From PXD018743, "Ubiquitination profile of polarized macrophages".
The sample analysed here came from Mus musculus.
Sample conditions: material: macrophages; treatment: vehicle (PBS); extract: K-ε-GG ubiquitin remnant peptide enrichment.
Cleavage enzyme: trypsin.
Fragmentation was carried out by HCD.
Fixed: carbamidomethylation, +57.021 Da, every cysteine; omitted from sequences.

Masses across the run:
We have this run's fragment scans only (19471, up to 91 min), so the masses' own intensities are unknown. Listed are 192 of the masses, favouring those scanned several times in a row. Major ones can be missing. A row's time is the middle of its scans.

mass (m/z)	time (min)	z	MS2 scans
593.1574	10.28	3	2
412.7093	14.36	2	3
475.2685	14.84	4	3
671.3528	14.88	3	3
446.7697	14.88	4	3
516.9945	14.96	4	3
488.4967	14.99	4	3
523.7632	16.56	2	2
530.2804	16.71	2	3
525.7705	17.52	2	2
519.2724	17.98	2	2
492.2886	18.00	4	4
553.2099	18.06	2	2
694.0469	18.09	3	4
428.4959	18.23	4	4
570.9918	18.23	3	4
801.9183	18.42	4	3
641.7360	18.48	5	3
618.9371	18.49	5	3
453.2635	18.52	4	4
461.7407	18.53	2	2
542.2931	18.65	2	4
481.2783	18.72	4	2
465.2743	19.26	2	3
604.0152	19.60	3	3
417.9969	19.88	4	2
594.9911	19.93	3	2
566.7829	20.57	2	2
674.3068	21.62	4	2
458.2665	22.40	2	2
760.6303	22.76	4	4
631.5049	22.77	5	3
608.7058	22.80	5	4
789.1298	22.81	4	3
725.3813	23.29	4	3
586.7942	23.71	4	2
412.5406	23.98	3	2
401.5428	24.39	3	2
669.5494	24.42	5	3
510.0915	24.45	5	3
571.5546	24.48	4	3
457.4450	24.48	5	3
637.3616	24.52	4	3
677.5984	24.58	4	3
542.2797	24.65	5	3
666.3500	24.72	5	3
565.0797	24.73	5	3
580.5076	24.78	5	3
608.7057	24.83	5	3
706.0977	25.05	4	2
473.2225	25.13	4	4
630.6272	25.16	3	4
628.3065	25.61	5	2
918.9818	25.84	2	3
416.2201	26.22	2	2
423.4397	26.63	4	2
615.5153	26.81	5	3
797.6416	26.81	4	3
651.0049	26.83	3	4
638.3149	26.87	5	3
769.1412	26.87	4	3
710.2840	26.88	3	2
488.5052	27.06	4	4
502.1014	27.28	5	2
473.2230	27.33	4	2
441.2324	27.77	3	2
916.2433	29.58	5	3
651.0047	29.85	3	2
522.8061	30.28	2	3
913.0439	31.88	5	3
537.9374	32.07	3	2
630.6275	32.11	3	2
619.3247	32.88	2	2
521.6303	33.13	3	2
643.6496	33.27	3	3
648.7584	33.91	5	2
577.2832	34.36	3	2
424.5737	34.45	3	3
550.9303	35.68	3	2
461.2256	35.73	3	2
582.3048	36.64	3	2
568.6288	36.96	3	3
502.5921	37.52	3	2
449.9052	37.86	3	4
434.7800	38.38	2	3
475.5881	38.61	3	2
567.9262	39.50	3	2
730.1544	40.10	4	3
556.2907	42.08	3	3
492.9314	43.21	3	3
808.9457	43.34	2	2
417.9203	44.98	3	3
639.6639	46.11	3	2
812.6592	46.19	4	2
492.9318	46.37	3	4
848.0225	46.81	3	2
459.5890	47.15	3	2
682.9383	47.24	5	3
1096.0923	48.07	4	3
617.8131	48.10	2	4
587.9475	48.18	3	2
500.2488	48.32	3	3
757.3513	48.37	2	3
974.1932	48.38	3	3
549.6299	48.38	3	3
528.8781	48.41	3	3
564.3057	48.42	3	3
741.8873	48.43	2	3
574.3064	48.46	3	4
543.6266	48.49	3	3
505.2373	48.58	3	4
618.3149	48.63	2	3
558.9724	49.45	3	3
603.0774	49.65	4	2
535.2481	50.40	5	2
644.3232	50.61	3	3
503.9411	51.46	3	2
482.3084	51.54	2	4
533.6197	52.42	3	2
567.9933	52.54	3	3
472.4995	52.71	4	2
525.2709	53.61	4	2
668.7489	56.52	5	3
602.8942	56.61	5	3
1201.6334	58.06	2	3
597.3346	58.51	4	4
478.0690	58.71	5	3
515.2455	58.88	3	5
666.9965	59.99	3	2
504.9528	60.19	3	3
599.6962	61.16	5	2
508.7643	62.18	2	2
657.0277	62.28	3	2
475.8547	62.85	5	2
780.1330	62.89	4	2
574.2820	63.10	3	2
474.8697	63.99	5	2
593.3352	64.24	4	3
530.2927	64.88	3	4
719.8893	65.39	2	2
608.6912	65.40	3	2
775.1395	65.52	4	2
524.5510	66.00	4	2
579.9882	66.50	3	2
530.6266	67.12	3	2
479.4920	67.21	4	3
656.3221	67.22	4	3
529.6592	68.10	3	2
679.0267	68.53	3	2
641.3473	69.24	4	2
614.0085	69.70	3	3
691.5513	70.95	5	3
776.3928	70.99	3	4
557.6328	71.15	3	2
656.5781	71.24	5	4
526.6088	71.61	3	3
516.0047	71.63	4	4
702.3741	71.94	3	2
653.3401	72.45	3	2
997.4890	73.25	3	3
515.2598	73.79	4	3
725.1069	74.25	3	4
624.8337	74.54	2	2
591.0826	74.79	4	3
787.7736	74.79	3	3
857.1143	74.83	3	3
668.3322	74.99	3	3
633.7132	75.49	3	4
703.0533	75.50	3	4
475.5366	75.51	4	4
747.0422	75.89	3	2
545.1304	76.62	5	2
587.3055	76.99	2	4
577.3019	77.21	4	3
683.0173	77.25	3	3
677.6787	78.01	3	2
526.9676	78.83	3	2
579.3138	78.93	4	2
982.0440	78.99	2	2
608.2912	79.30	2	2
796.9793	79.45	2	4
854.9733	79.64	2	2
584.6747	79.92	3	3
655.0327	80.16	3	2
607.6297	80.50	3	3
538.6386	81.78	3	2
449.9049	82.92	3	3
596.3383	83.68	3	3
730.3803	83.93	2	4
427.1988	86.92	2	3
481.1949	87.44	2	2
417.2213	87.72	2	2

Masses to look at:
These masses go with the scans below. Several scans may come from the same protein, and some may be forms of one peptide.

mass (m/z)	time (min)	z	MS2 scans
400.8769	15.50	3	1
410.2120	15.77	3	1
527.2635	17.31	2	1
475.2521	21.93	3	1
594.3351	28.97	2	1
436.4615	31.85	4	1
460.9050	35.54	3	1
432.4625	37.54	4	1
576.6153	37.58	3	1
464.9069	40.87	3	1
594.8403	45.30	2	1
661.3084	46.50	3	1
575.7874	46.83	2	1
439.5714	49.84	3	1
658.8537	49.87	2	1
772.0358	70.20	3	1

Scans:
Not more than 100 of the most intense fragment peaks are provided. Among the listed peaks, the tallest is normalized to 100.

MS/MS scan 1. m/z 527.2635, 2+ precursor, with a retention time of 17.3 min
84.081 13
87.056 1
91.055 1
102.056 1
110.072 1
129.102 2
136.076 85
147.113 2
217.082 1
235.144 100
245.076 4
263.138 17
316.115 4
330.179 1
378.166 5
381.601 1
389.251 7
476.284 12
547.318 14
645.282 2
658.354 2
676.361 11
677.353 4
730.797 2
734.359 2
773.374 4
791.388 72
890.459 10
Ion assignments:
- 147.113: y(1)
- 389.251: y(2)
- 476.284: y(3)
- 547.318: y(4)
- 676.361: y(5)
- 791.388: y(6)
- 890.459: y(7)
- 263.138: b(2)
- 378.166: b(3)
- 129.102: y(1)-18
- 658.354: y(5)-18
- 773.374: y(6)-18
- 235.144: a(2)
- 217.082: internal-DE-28
- 245.076: internal-DE
- 316.115: internal-DEA
- 330.179: internal-SK(+114.04)
- 84.081: imm(K-17)
- 102.056: imm(E)
- 136.076: imm(Y)
Possible peptides: {"YVDEASK(+114.04)K": 0.99}
Source protein: Small ribosomal subunit protein uS9 (Rps16, P14131)

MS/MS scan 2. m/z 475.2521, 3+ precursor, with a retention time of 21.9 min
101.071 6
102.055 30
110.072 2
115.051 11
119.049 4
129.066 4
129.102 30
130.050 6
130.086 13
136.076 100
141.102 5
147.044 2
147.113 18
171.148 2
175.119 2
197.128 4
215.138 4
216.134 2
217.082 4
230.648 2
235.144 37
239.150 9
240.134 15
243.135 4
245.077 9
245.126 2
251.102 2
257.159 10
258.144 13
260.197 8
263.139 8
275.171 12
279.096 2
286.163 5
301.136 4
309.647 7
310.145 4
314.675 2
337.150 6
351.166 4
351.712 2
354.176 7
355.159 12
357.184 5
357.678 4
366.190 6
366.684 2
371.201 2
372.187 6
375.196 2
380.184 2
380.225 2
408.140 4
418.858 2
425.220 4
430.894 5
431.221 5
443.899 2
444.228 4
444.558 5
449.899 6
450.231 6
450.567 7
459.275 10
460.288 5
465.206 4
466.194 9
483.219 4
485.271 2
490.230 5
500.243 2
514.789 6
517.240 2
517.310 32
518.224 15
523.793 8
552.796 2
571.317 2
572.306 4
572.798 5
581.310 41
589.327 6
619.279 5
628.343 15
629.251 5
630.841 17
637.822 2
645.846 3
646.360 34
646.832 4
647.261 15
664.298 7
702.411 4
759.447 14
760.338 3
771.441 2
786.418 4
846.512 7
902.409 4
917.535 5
Relative to scan 1, the neutral mass is about 370.22 Da heavier. Shared peaks include scan 1's b(2) and y(1). Shifted by that mass: scan 1's y(3) to 846.512 (y(6) here), y(4) to 917.535 (y(7) here).
Ion assignments:
- 147.113: y(1)
- 260.197: y(2)
- 846.512: y(6)
- 917.535: y(7)
- 459.275: y(7)^2+
- 523.793: y(8)^2+
- 581.310: y(9)^2+
- 630.841: y(10)^2+
- 263.139: b(2)
- 129.102: y(1)-18
- 130.086: y(1)-17
- 514.789: y(8)-18^2+
- 572.306: y(9)-18^2+
- 572.798: y(9)-17^2+
- 245.126: b(2)-18
- 647.261: b(6)-18
- 235.144: a(2)
- 485.271: internal-K(+114.04)EI
- 102.055: imm(E)
- 136.076: imm(Y)
Possible peptides: {"YVDEASKK(+114.04)EIK": 0.60, "YVDEASK(+114.04)KEIK": 0.40}
These differ only in where the modification sits.
Source protein: Small ribosomal subunit protein uS9 (Rps16, P14131)

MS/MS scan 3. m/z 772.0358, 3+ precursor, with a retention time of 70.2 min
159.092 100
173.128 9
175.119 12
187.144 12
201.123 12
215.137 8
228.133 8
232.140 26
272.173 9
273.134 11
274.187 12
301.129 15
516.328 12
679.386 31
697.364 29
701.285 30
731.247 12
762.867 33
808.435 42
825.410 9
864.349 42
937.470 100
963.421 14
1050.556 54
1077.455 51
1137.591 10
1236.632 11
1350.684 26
Ion assignments:
- 175.119: y(1)
- 274.187: y(2)
- 516.328: y(3)
- 679.386: y(4)
- 808.435: y(5)
- 937.470: y(6)
- 1050.556: y(7)
- 1236.632: y(8)
- 1350.684: y(9)
- 301.129: b(2)
- 701.285: b(6)
- 864.349: b(7)
- 963.421: b(8)
- 1077.455: b(9)
- 273.134: a(2)
- 159.092: imm(W)
Possible peptides: {"HYSPTDYVNWLEEYK(+114.04)VR selected as M+1": 0.99}
Source protein: F-box only protein 21 (Fbxo21, Q8VDH1)

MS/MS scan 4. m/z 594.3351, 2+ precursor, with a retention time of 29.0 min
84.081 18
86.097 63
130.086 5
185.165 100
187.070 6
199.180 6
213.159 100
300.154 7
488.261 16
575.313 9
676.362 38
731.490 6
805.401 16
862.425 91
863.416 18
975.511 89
Ion assignments:
- 575.313: y(4)
- 676.362: y(5)
- 805.401: y(6)
- 862.425: y(7)
- 975.511: y(8)
- 488.261: y(8)^2+
- 213.159: b(2)
- 130.086: y(1)-17
- 185.165: a(2)
- 187.070: internal-GE
- 300.154: internal-LGE
- 84.081: imm(K-17)
- 86.097: imm(L/I)
Possible peptides: {"VLLGETGK(+114.04)EK": 0.85, "VLLGETGKEK(+114.04)": 0.10}
These differ only in where the modification sits.
Source protein: Small ribosomal subunit protein uS17 (Rps11, P62281)

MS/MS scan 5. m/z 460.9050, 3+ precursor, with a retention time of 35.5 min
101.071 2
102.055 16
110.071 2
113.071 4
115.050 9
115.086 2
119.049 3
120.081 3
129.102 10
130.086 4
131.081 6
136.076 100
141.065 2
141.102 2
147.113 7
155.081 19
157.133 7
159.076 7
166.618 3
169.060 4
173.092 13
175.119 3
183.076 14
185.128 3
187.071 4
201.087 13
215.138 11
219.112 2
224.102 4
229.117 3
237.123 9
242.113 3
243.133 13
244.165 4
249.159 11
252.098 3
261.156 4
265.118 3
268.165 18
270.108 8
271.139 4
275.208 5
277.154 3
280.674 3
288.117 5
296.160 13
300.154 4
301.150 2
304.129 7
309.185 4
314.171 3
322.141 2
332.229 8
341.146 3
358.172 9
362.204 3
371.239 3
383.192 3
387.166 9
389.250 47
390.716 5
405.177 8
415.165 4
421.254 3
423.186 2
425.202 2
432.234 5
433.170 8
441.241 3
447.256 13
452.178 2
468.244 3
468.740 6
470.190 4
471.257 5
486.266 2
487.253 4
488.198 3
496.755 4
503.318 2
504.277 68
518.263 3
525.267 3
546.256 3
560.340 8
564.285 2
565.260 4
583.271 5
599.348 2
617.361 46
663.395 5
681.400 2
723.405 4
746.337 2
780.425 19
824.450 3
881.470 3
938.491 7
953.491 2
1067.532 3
Ion assignments:
- 147.113: y(1)
- 389.250: y(2)
- 504.277: y(3)
- 617.361: y(4)
- 309.185: y(4)^2+
- 780.425: y(5)
- 390.716: y(5)^2+
- 881.470: y(6)
- 441.241: y(6)^2+
- 938.491: y(7)
- 1067.532: y(8)
- 201.087: b(2)
- 314.171: b(3)
- 129.102: y(1)-18
- 130.086: y(1)-17
- 371.239: y(2)-18
- 486.266: y(3)-18
- 487.253: y(3)-17
- 599.348: y(4)-18
- 432.234: y(6)-18^2+
- 525.267: y(8)-18^2+
- 183.076: b(2)-18
- 296.160: b(3)-18
- 425.202: b(4)-18
- 583.271: b(6)-18
- 746.337: b(7)-18
- 102.055: a(1)
- 173.092: a(2)
- 131.081: internal-GT-28
- 141.065: internal-GT-18
- 157.133: internal-AI-28
- 159.076: internal-GT
- 169.060: internal-EG-18
- 185.128: internal-AI
- 187.071: internal-EG
- 215.138: internal-IE-28
- 229.117: internal-ID
- 237.123: internal-TY-28
- 243.133: internal-IE
- 249.159: internal-YI-28
- 265.118: internal-TY
- 270.108: internal-EGT-18
- 277.154: internal-YI
- 288.117: internal-EGT
- 300.154: internal-IEG
- 304.129: internal-GTY-18
- 322.141: internal-GTY
- 358.172: internal-DK(+114.04)
- 471.257: internal-IDK(+114.04)
- 136.076: imm(Y)
Possible peptides: {"EAIEGTYIDK(+114.04)K": 0.99}
Source protein: Small ribosomal subunit protein uS17 (Rps11, P62281)

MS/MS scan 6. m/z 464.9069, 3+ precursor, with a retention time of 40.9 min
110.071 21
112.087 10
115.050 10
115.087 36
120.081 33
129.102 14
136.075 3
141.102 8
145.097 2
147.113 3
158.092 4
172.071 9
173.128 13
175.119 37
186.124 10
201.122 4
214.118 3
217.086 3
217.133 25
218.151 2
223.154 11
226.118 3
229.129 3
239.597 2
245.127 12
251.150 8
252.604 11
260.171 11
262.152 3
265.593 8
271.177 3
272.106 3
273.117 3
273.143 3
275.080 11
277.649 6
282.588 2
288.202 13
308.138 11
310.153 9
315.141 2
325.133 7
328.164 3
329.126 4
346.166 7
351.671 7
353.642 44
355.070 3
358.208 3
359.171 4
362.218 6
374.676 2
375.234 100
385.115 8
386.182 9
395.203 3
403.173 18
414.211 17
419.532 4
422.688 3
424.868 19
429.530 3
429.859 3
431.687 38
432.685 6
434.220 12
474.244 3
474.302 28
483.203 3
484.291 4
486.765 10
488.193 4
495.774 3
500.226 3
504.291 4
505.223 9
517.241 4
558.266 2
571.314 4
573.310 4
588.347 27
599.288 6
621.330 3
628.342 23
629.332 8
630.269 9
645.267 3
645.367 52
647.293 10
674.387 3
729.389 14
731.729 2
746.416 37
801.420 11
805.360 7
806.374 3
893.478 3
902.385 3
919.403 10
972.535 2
Ion assignments:
- 175.119: y(1)
- 288.202: y(2)
- 375.234: y(3)
- 474.302: y(4)
- 588.347: y(5)
- 645.367: y(6)
- 746.416: y(7)
- 893.478: y(8)
- 495.774: y(9)^2+
- 403.173: b(2)
- 500.226: b(3)
- 647.293: b(4)
- 374.676: b(5)^2+
- 805.360: b(6)
- 919.403: b(7)
- 158.092: y(1)-17
- 271.177: y(2)-17
- 358.208: y(3)-17
- 571.314: y(5)-17
- 628.342: y(6)-17
- 729.389: y(7)-17
- 972.535: y(9)-18
- 486.765: y(9)-18^2+
- 483.203: b(3)-17
- 630.269: b(4)-17
- 315.141: b(4)-18^2+
- 902.385: b(7)-17
- 172.071: internal-GN
- 173.128: internal-SI-28
- 186.124: internal-NV-28
- 201.122: internal-SI
- 214.118: internal-NV
- 217.133: internal-PF-28
- 245.127: internal-PF
- 273.117: internal-TGN
- 517.241: internal-PFTGN
- 112.087: imm(R-17)
- 120.081: imm(F)
Possible peptides: {"K(+114.04)CPFTGNVSIR": 0.99}
Source protein: Small ribosomal subunit protein uS17 (Rps11, P62281)

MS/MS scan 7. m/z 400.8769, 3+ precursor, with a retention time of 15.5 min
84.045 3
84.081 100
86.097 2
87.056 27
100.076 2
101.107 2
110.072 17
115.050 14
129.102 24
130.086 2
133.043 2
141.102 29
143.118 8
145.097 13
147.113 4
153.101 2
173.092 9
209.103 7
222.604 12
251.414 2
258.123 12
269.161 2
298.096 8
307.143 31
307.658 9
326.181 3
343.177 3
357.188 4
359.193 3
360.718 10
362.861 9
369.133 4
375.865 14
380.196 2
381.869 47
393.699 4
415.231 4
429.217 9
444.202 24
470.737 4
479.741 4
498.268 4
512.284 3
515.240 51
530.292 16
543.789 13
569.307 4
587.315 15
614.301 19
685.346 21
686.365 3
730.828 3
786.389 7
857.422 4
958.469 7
Ion assignments:
- 147.113: y(1)
- 307.143: y(2)
- 444.202: y(3)
- 222.604: y(3)^2+
- 515.240: y(4)
- 258.123: y(4)^2+
- 614.301: y(5)
- 307.658: y(5)^2+
- 685.346: y(6)
- 343.177: y(6)^2+
- 786.389: y(7)
- 393.699: y(7)^2+
- 857.422: y(8)
- 429.217: y(8)^2+
- 958.469: y(9)
- 479.741: y(9)^2+
- 415.231: b(3)
- 587.315: b(5)
- 129.102: y(1)-18
- 130.086: y(1)-17
- 470.737: y(9)-18^2+
- 326.181: b(2)-18
- 498.268: b(4)-18
- 569.307: b(5)-18
- 145.097: internal-TA-28
- 173.092: internal-TA
- 209.103: internal-AH
- 298.096: internal-HC
- 369.133: internal-AHC
- 84.081: imm(K-17)
- 101.107: imm(K)
- 110.072: imm(H)
- 133.043: imm(C(cam))
Possible peptides: {"K(+114.04)TATAVAHCK": 0.99}
Source protein: Small ribosomal subunit protein uS9 (Rps16, P14131)

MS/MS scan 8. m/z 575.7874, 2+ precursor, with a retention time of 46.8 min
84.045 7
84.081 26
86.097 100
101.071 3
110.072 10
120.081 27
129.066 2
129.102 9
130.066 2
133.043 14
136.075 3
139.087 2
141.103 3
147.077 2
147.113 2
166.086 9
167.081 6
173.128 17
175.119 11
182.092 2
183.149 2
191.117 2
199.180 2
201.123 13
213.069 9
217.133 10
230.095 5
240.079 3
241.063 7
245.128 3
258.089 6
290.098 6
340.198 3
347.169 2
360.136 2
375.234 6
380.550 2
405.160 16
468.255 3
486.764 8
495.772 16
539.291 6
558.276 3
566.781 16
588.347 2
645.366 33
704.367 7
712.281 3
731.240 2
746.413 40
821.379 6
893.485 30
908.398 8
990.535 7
Against scan 6, this peptide measures about 242.14 Da lighter. Shared peaks include that scan's y(1), y(3), y(5), y(6), y(7), y(8) and y(9)^2+. Shifted by that mass: scan 6's b(3) to 258.089 (b(2) here), b(4) to 405.160 (b(3) here).
Ion assignments:
- 175.119: y(1)
- 375.234: y(3)
- 588.347: y(5)
- 645.366: y(6)
- 746.413: y(7)
- 893.485: y(8)
- 990.535: y(9)
- 495.772: y(9)^2+
- 258.089: b(2)
- 405.160: b(3)
- 486.764: y(9)-18^2+
- 240.079: b(2)-18
- 133.043: a(1)
- 230.095: a(2)
- 566.781: precursor-18^2+
- 173.128: internal-SI-28
- 201.123: internal-SI
- 217.133: internal-PF-28
- 245.128: internal-PF
- 86.097: imm(L/I)
- 120.081: imm(F)
Possible peptides: {"CPFTGNVSIR": 0.99}
Source protein: Small ribosomal subunit protein uS17 (Rps11, P62281)

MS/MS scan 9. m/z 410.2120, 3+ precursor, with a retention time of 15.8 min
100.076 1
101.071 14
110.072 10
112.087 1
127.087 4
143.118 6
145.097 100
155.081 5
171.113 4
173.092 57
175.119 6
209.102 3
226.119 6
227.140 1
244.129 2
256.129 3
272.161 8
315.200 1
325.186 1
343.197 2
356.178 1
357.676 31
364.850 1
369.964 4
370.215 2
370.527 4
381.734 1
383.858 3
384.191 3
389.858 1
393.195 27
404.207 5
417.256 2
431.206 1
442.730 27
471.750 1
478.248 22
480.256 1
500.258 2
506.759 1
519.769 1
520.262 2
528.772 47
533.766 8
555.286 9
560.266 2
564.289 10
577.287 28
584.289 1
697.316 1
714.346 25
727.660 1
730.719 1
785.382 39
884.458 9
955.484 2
Ion assignments:
- 175.119: y(1)
- 417.256: y(2)
- 577.287: y(3)
- 714.346: y(4)
- 357.676: y(4)^2+
- 785.382: y(5)
- 393.195: y(5)^2+
- 884.458: y(6)
- 442.730: y(6)^2+
- 955.484: y(7)
- 478.248: y(7)^2+
- 528.772: y(8)^2+
- 564.289: y(9)^2+
- 173.092: b(2)
- 697.316: y(4)-17
- 519.769: y(8)-18^2+
- 520.262: y(8)-17^2+
- 555.286: y(9)-18^2+
- 155.081: b(2)-18
- 256.129: b(3)-18
- 145.097: a(2)
- 404.207: precursor-18^3+
- 143.118: internal-AV-28
- 171.113: internal-AV
- 209.102: internal-AH
- 226.119: internal-ATA-18
- 244.129: internal-ATA
- 272.161: internal-TAV
- 343.197: internal-ATAV
- 110.072: imm(H)
- 112.087: imm(R-17)
Possible peptides: {"TATAVAHCK(+114.04)R": 0.99}
Source protein: Small ribosomal subunit protein uS9 (Rps16, P14131)

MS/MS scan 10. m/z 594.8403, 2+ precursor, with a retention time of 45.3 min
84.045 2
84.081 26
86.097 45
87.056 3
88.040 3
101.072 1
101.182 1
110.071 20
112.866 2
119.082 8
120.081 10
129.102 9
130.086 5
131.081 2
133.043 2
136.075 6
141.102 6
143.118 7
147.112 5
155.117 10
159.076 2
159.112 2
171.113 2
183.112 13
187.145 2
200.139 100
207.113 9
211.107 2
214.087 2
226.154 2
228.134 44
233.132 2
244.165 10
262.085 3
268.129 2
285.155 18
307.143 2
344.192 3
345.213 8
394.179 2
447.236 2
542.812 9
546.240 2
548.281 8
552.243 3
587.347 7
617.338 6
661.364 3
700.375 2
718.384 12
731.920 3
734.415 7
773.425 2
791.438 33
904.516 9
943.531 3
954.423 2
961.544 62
Ion assignments:
- 147.112: y(1)
- 244.165: y(2)
- 345.213: y(3)
- 587.347: y(4)
- 734.415: y(5)
- 791.438: y(6)
- 904.516: y(7)
- 961.544: y(8)
- 228.134: b(2)
- 285.155: b(3)
- 129.102: y(1)-18
- 130.086: y(1)-17
- 226.154: y(2)-18
- 773.425: y(6)-18
- 943.531: y(8)-18
- 211.107: b(2)-17
- 268.129: b(3)-17
- 87.056: a(1)
- 200.139: a(2)
- 143.118: internal-IG-28
- 171.113: internal-IG
- 344.192: internal-K(+114.04)T
- 447.236: internal-GFK(+114.04)
- 548.281: internal-GFK(+114.04)T
- 84.081: imm(K-17)
- 86.097: imm(L/I)
- 120.081: imm(F)
Possible peptides: {"NIGLGFK(+114.04)TPK": 0.99}
Source protein: Small ribosomal subunit protein uS17 (Rps11, P62281)

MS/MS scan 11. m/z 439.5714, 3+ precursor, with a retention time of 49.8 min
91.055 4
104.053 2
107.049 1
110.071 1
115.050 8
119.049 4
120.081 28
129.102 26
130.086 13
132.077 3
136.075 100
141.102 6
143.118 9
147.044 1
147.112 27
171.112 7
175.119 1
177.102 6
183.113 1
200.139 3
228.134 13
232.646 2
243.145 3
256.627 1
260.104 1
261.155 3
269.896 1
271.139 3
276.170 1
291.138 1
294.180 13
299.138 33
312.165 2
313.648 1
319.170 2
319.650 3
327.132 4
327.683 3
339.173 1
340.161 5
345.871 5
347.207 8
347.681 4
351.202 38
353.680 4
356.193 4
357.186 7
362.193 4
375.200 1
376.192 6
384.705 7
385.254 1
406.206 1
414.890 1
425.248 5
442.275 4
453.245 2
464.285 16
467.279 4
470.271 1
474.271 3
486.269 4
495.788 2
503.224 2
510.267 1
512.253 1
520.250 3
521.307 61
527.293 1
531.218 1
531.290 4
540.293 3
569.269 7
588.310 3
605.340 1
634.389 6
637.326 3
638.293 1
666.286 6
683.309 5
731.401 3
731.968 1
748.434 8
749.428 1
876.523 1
Ion assignments:
- 147.112: y(1)
- 294.180: y(2)
- 351.202: y(3)
- 464.285: y(4)
- 232.646: y(4)^2+
- 521.307: y(5)
- 261.155: y(5)^2+
- 634.389: y(6)
- 748.434: y(7)
- 495.788: y(8)^2+
- 327.132: b(2)
- 569.269: b(3)
- 683.309: b(4)
- 129.102: y(1)-18
- 130.086: y(1)-17
- 276.170: y(2)-18
- 731.401: y(7)-17
- 666.286: b(4)-17
- 299.138: a(2)
- 143.118: internal-IG-28
- 171.112: internal-IG
- 200.139: internal-NI-28
- 228.134: internal-NI
- 357.186: internal-K(+114.04)N
- 375.200: internal-GLGF
- 406.206: internal-YK(+114.04)
- 470.271: internal-K(+114.04)NI
- 520.250: internal-YK(+114.04)N
- 527.293: internal-K(+114.04)NIG
- 120.081: imm(F)
- 136.075: imm(Y)
Possible peptides: {"YYK(+114.04)NIGLGFK": 0.99}
Source protein: Small ribosomal subunit protein uS17 (Rps11, P62281)

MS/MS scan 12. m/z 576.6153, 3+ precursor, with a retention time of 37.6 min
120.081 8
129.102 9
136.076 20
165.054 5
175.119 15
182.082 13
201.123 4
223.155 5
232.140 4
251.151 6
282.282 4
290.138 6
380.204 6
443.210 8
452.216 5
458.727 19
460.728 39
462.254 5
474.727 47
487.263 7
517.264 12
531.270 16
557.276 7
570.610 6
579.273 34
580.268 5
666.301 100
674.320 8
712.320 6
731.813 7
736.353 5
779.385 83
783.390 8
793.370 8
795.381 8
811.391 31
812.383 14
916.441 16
Ion assignments:
- 175.119: y(1)
- 579.273: y(4)
- 290.138: y(4)^2+
- 666.301: y(5)
- 779.385: y(6)
- 916.441: y(7)
- 458.727: y(7)^2+
- 674.320: y(11)^2+
- 795.381: y(12)^2+
- 380.204: b(2)
- 712.320: b(5)
- 811.391: b(6)
- 474.727: b(7)^2+
- 531.270: b(8)^2+
- 793.370: b(6)-18
- 783.390: a(6)
- 570.610: precursor-17^3+
- 201.123: internal-LS
- 223.155: internal-HL-28
- 251.151: internal-HL
- 120.081: imm(F)
Possible peptides: {"HK(+114.04)NMSVHLSPCFR selected as M+1": 0.99}
Source protein: Small ribosomal subunit protein uS17 (Rps11, P62281)

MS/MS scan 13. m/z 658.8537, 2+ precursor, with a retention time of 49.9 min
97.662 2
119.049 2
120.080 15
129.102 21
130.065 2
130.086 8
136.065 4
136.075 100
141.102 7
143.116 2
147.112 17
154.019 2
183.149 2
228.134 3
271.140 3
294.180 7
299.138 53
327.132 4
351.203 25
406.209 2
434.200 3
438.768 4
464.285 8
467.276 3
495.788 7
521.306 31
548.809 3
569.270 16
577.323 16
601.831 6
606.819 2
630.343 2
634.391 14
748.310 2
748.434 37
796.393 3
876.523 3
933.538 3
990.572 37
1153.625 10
Same neutral mass as scan 11, in a different charge state and at about the same time. Recurring here: that scan's y(1), y(2), y(3), y(4), y(5), y(6), y(7) and y(8)^2+.
Ion assignments:
- 147.112: y(1)
- 294.180: y(2)
- 351.203: y(3)
- 464.285: y(4)
- 521.306: y(5)
- 634.391: y(6)
- 748.434: y(7)
- 990.572: y(8)
- 495.788: y(8)^2+
- 1153.625: y(9)
- 577.323: y(9)^2+
- 327.132: b(2)
- 569.270: b(3)
- 796.393: b(5)
- 129.102: y(1)-18
- 130.086: y(1)-17
- 299.138: a(2)
- 228.134: internal-NI
- 406.209: internal-YK(+114.04)
- 120.080: imm(F)
- 136.075: imm(Y)
Possible peptides: {"YYK(+114.04)NIGLGFK": 0.99}
Source protein: Small ribosomal subunit protein uS17 (Rps11, P62281)

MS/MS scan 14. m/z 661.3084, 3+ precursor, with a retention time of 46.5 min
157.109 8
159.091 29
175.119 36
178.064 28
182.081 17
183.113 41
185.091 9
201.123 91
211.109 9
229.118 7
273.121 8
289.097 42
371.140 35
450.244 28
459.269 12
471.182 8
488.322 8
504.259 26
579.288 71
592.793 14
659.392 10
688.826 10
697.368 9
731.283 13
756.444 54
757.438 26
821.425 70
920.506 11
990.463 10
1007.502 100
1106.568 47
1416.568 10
Ion assignments:
- 175.119: y(1)
- 450.244: y(3)
- 579.288: y(4)
- 821.425: y(5)
- 1007.502: y(6)
- 504.259: y(6)^2+
- 1106.568: y(7)
- 229.118: b(2)
- 157.109: y(1)-18
- 211.109: b(2)-18
- 371.140: b(3)-18
- 201.123: a(2)
- 273.121: internal-SGQ
- 289.097: internal-CQ
- 159.091: imm(W)
Possible peptides: {"EVCQSSGQVWK(+114.04)EQFR": 0.99}
Source protein: F-box only protein 21 (Fbxo21, Q8VDH1)

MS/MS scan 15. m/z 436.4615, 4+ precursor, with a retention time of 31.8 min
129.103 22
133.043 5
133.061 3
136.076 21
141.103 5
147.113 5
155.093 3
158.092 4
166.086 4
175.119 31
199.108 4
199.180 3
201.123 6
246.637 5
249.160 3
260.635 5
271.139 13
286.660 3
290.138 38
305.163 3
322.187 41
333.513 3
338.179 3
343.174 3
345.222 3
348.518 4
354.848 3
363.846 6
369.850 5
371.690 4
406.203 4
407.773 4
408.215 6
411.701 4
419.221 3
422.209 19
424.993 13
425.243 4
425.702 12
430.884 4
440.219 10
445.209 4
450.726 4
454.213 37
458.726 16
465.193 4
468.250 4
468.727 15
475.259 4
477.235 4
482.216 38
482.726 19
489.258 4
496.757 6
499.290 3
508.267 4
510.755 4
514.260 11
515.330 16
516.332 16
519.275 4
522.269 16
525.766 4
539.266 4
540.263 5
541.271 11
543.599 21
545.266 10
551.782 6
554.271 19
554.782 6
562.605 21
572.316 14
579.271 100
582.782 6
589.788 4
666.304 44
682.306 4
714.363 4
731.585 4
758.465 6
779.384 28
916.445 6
Ion assignments:
- 175.119: y(1)
- 322.187: y(2)
- 482.216: y(3)
- 579.271: y(4)
- 290.138: y(4)^2+
- 666.304: y(5)
- 779.384: y(6)
- 916.445: y(7)
- 458.726: y(7)^2+
- 551.782: y(9)^2+
- 482.726: b(7)^2+
- 539.266: b(8)^2+
- 582.782: b(9)^2+
- 158.092: y(1)-17
- 305.163: y(2)-17
- 465.193: y(3)-17
- 201.123: internal-LS
- 338.179: internal-HLS
- 133.043: imm(C(cam))
Possible peptides: {"HK(+114.04)NM(+15.99)SVHLSPCFR": 0.99}
Source protein: Small ribosomal subunit protein uS17 (Rps11, P62281)

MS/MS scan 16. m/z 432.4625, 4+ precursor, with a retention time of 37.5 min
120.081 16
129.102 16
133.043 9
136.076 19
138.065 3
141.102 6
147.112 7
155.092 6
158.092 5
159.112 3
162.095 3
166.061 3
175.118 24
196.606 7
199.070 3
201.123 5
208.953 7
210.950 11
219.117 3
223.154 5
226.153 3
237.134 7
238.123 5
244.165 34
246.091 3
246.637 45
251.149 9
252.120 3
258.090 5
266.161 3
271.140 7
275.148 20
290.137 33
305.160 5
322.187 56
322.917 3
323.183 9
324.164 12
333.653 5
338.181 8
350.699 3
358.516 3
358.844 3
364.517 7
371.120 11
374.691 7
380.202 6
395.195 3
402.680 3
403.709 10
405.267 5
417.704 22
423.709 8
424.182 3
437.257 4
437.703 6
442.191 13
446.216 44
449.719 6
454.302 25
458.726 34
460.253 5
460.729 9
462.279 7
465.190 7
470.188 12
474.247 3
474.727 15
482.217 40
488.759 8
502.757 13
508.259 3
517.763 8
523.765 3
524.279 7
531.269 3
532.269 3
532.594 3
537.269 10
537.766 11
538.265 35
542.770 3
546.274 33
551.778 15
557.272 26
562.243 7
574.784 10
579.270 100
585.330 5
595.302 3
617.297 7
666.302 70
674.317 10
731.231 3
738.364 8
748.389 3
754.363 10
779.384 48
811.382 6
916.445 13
Against scan 15, the neutral mass is about 16.00 Da lighter. The peaks in common include scan 15's y(3), y(4), y(4)^2+, y(5), y(6), y(7), y(7)^2+ and y(9)^2+. Shifted by that mass, divided by the ion's charge: scan 15's b(7)^2+ to 474.727, b(8)^2+ to 531.269, b(9)^2+ to 574.784.
Ion assignments:
- 175.118: y(1)
- 322.187: y(2)
- 482.217: y(3)
- 579.270: y(4)
- 290.137: y(4)^2+
- 666.302: y(5)
- 333.653: y(5)^2+
- 779.384: y(6)
- 916.445: y(7)
- 458.726: y(7)^2+
- 508.259: y(8)^2+
- 551.778: y(9)^2+
- 617.297: y(10)^2+
- 674.317: y(11)^2+
- 380.202: b(2)
- 811.382: b(6)
- 474.727: b(7)^2+
- 531.269: b(8)^2+
- 574.784: b(9)^2+
- 158.092: y(1)-17
- 305.160: y(2)-17
- 465.190: y(3)-17
- 562.243: y(4)-17
- 449.719: y(7)-18^2+
- 542.770: y(9)-18^2+
- 201.123: internal-LS
- 223.154: internal-HL-28
- 237.134: internal-VH
- 246.091: internal-NM
- 251.149: internal-HL
- 258.090: internal-PC
- 324.164: internal-SVH
- 338.181: internal-HLS
- 120.081: imm(F)
- 133.043: imm(C(cam))
Possible peptides: {"HK(+114.04)NMSVHLSPCFR": 0.99}
Source protein: Small ribosomal subunit protein uS17 (Rps11, P62281)

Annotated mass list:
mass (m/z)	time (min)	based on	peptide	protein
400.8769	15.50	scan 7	K(+114.04)TATAVAHCK	Rps16
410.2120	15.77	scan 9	TATAVAHCK(+114.04)R	Rps16
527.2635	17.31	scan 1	YVDEASK(+114.04)K	Rps16
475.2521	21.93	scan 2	YVDEASKK(+114.04)EIK (site uncertain)	Rps16
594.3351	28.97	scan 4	VLLGETGK(+114.04)EK (site uncertain)	Rps11
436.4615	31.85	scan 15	HK(+114.04)NM(+15.99)SVHLSPCFR	Rps11
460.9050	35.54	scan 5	EAIEGTYIDK(+114.04)K	Rps11
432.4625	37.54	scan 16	HK(+114.04)NMSVHLSPCFR	Rps11
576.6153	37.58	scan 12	HK(+114.04)NMSVHLSPCFR selected as M+1	Rps11
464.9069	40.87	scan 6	K(+114.04)CPFTGNVSIR	Rps11
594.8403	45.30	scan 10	NIGLGFK(+114.04)TPK	Rps11
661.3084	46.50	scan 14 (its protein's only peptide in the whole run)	EVCQSSGQVWK(+114.04)EQFR	Fbxo21 (rests on one peptide)
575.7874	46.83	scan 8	CPFTGNVSIR	Rps11
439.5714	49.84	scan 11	YYK(+114.04)NIGLGFK	Rps11
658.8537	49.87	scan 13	YYK(+114.04)NIGLGFK	Rps11
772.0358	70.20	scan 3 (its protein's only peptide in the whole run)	HYSPTDYVNWLEEYK(+114.04)VR selected as M+1	Fbxo21 (rests on one peptide)

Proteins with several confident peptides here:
- Scans 1, 2, 7 and 9: 4 peptides of Small ribosomal subunit protein uS9 (Rps16, P14131). These scans cover residues 17-27 and 99-109 of its 146 residues.
- Scans 3 and 14: 2 peptides of F-box only protein 21 (Fbxo21, Q8VDH1). These scans cover residues 64-78 and 87-103 of its 627 residues.
- Scans 4, 5, 6, 8, 10, 11, 12, 13, 15 and 16: 7 peptides of Small ribosomal subunit protein uS17 (Rps11, P62281). These scans cover residues 23-32, 36-69 and 106-118 of its 158 residues.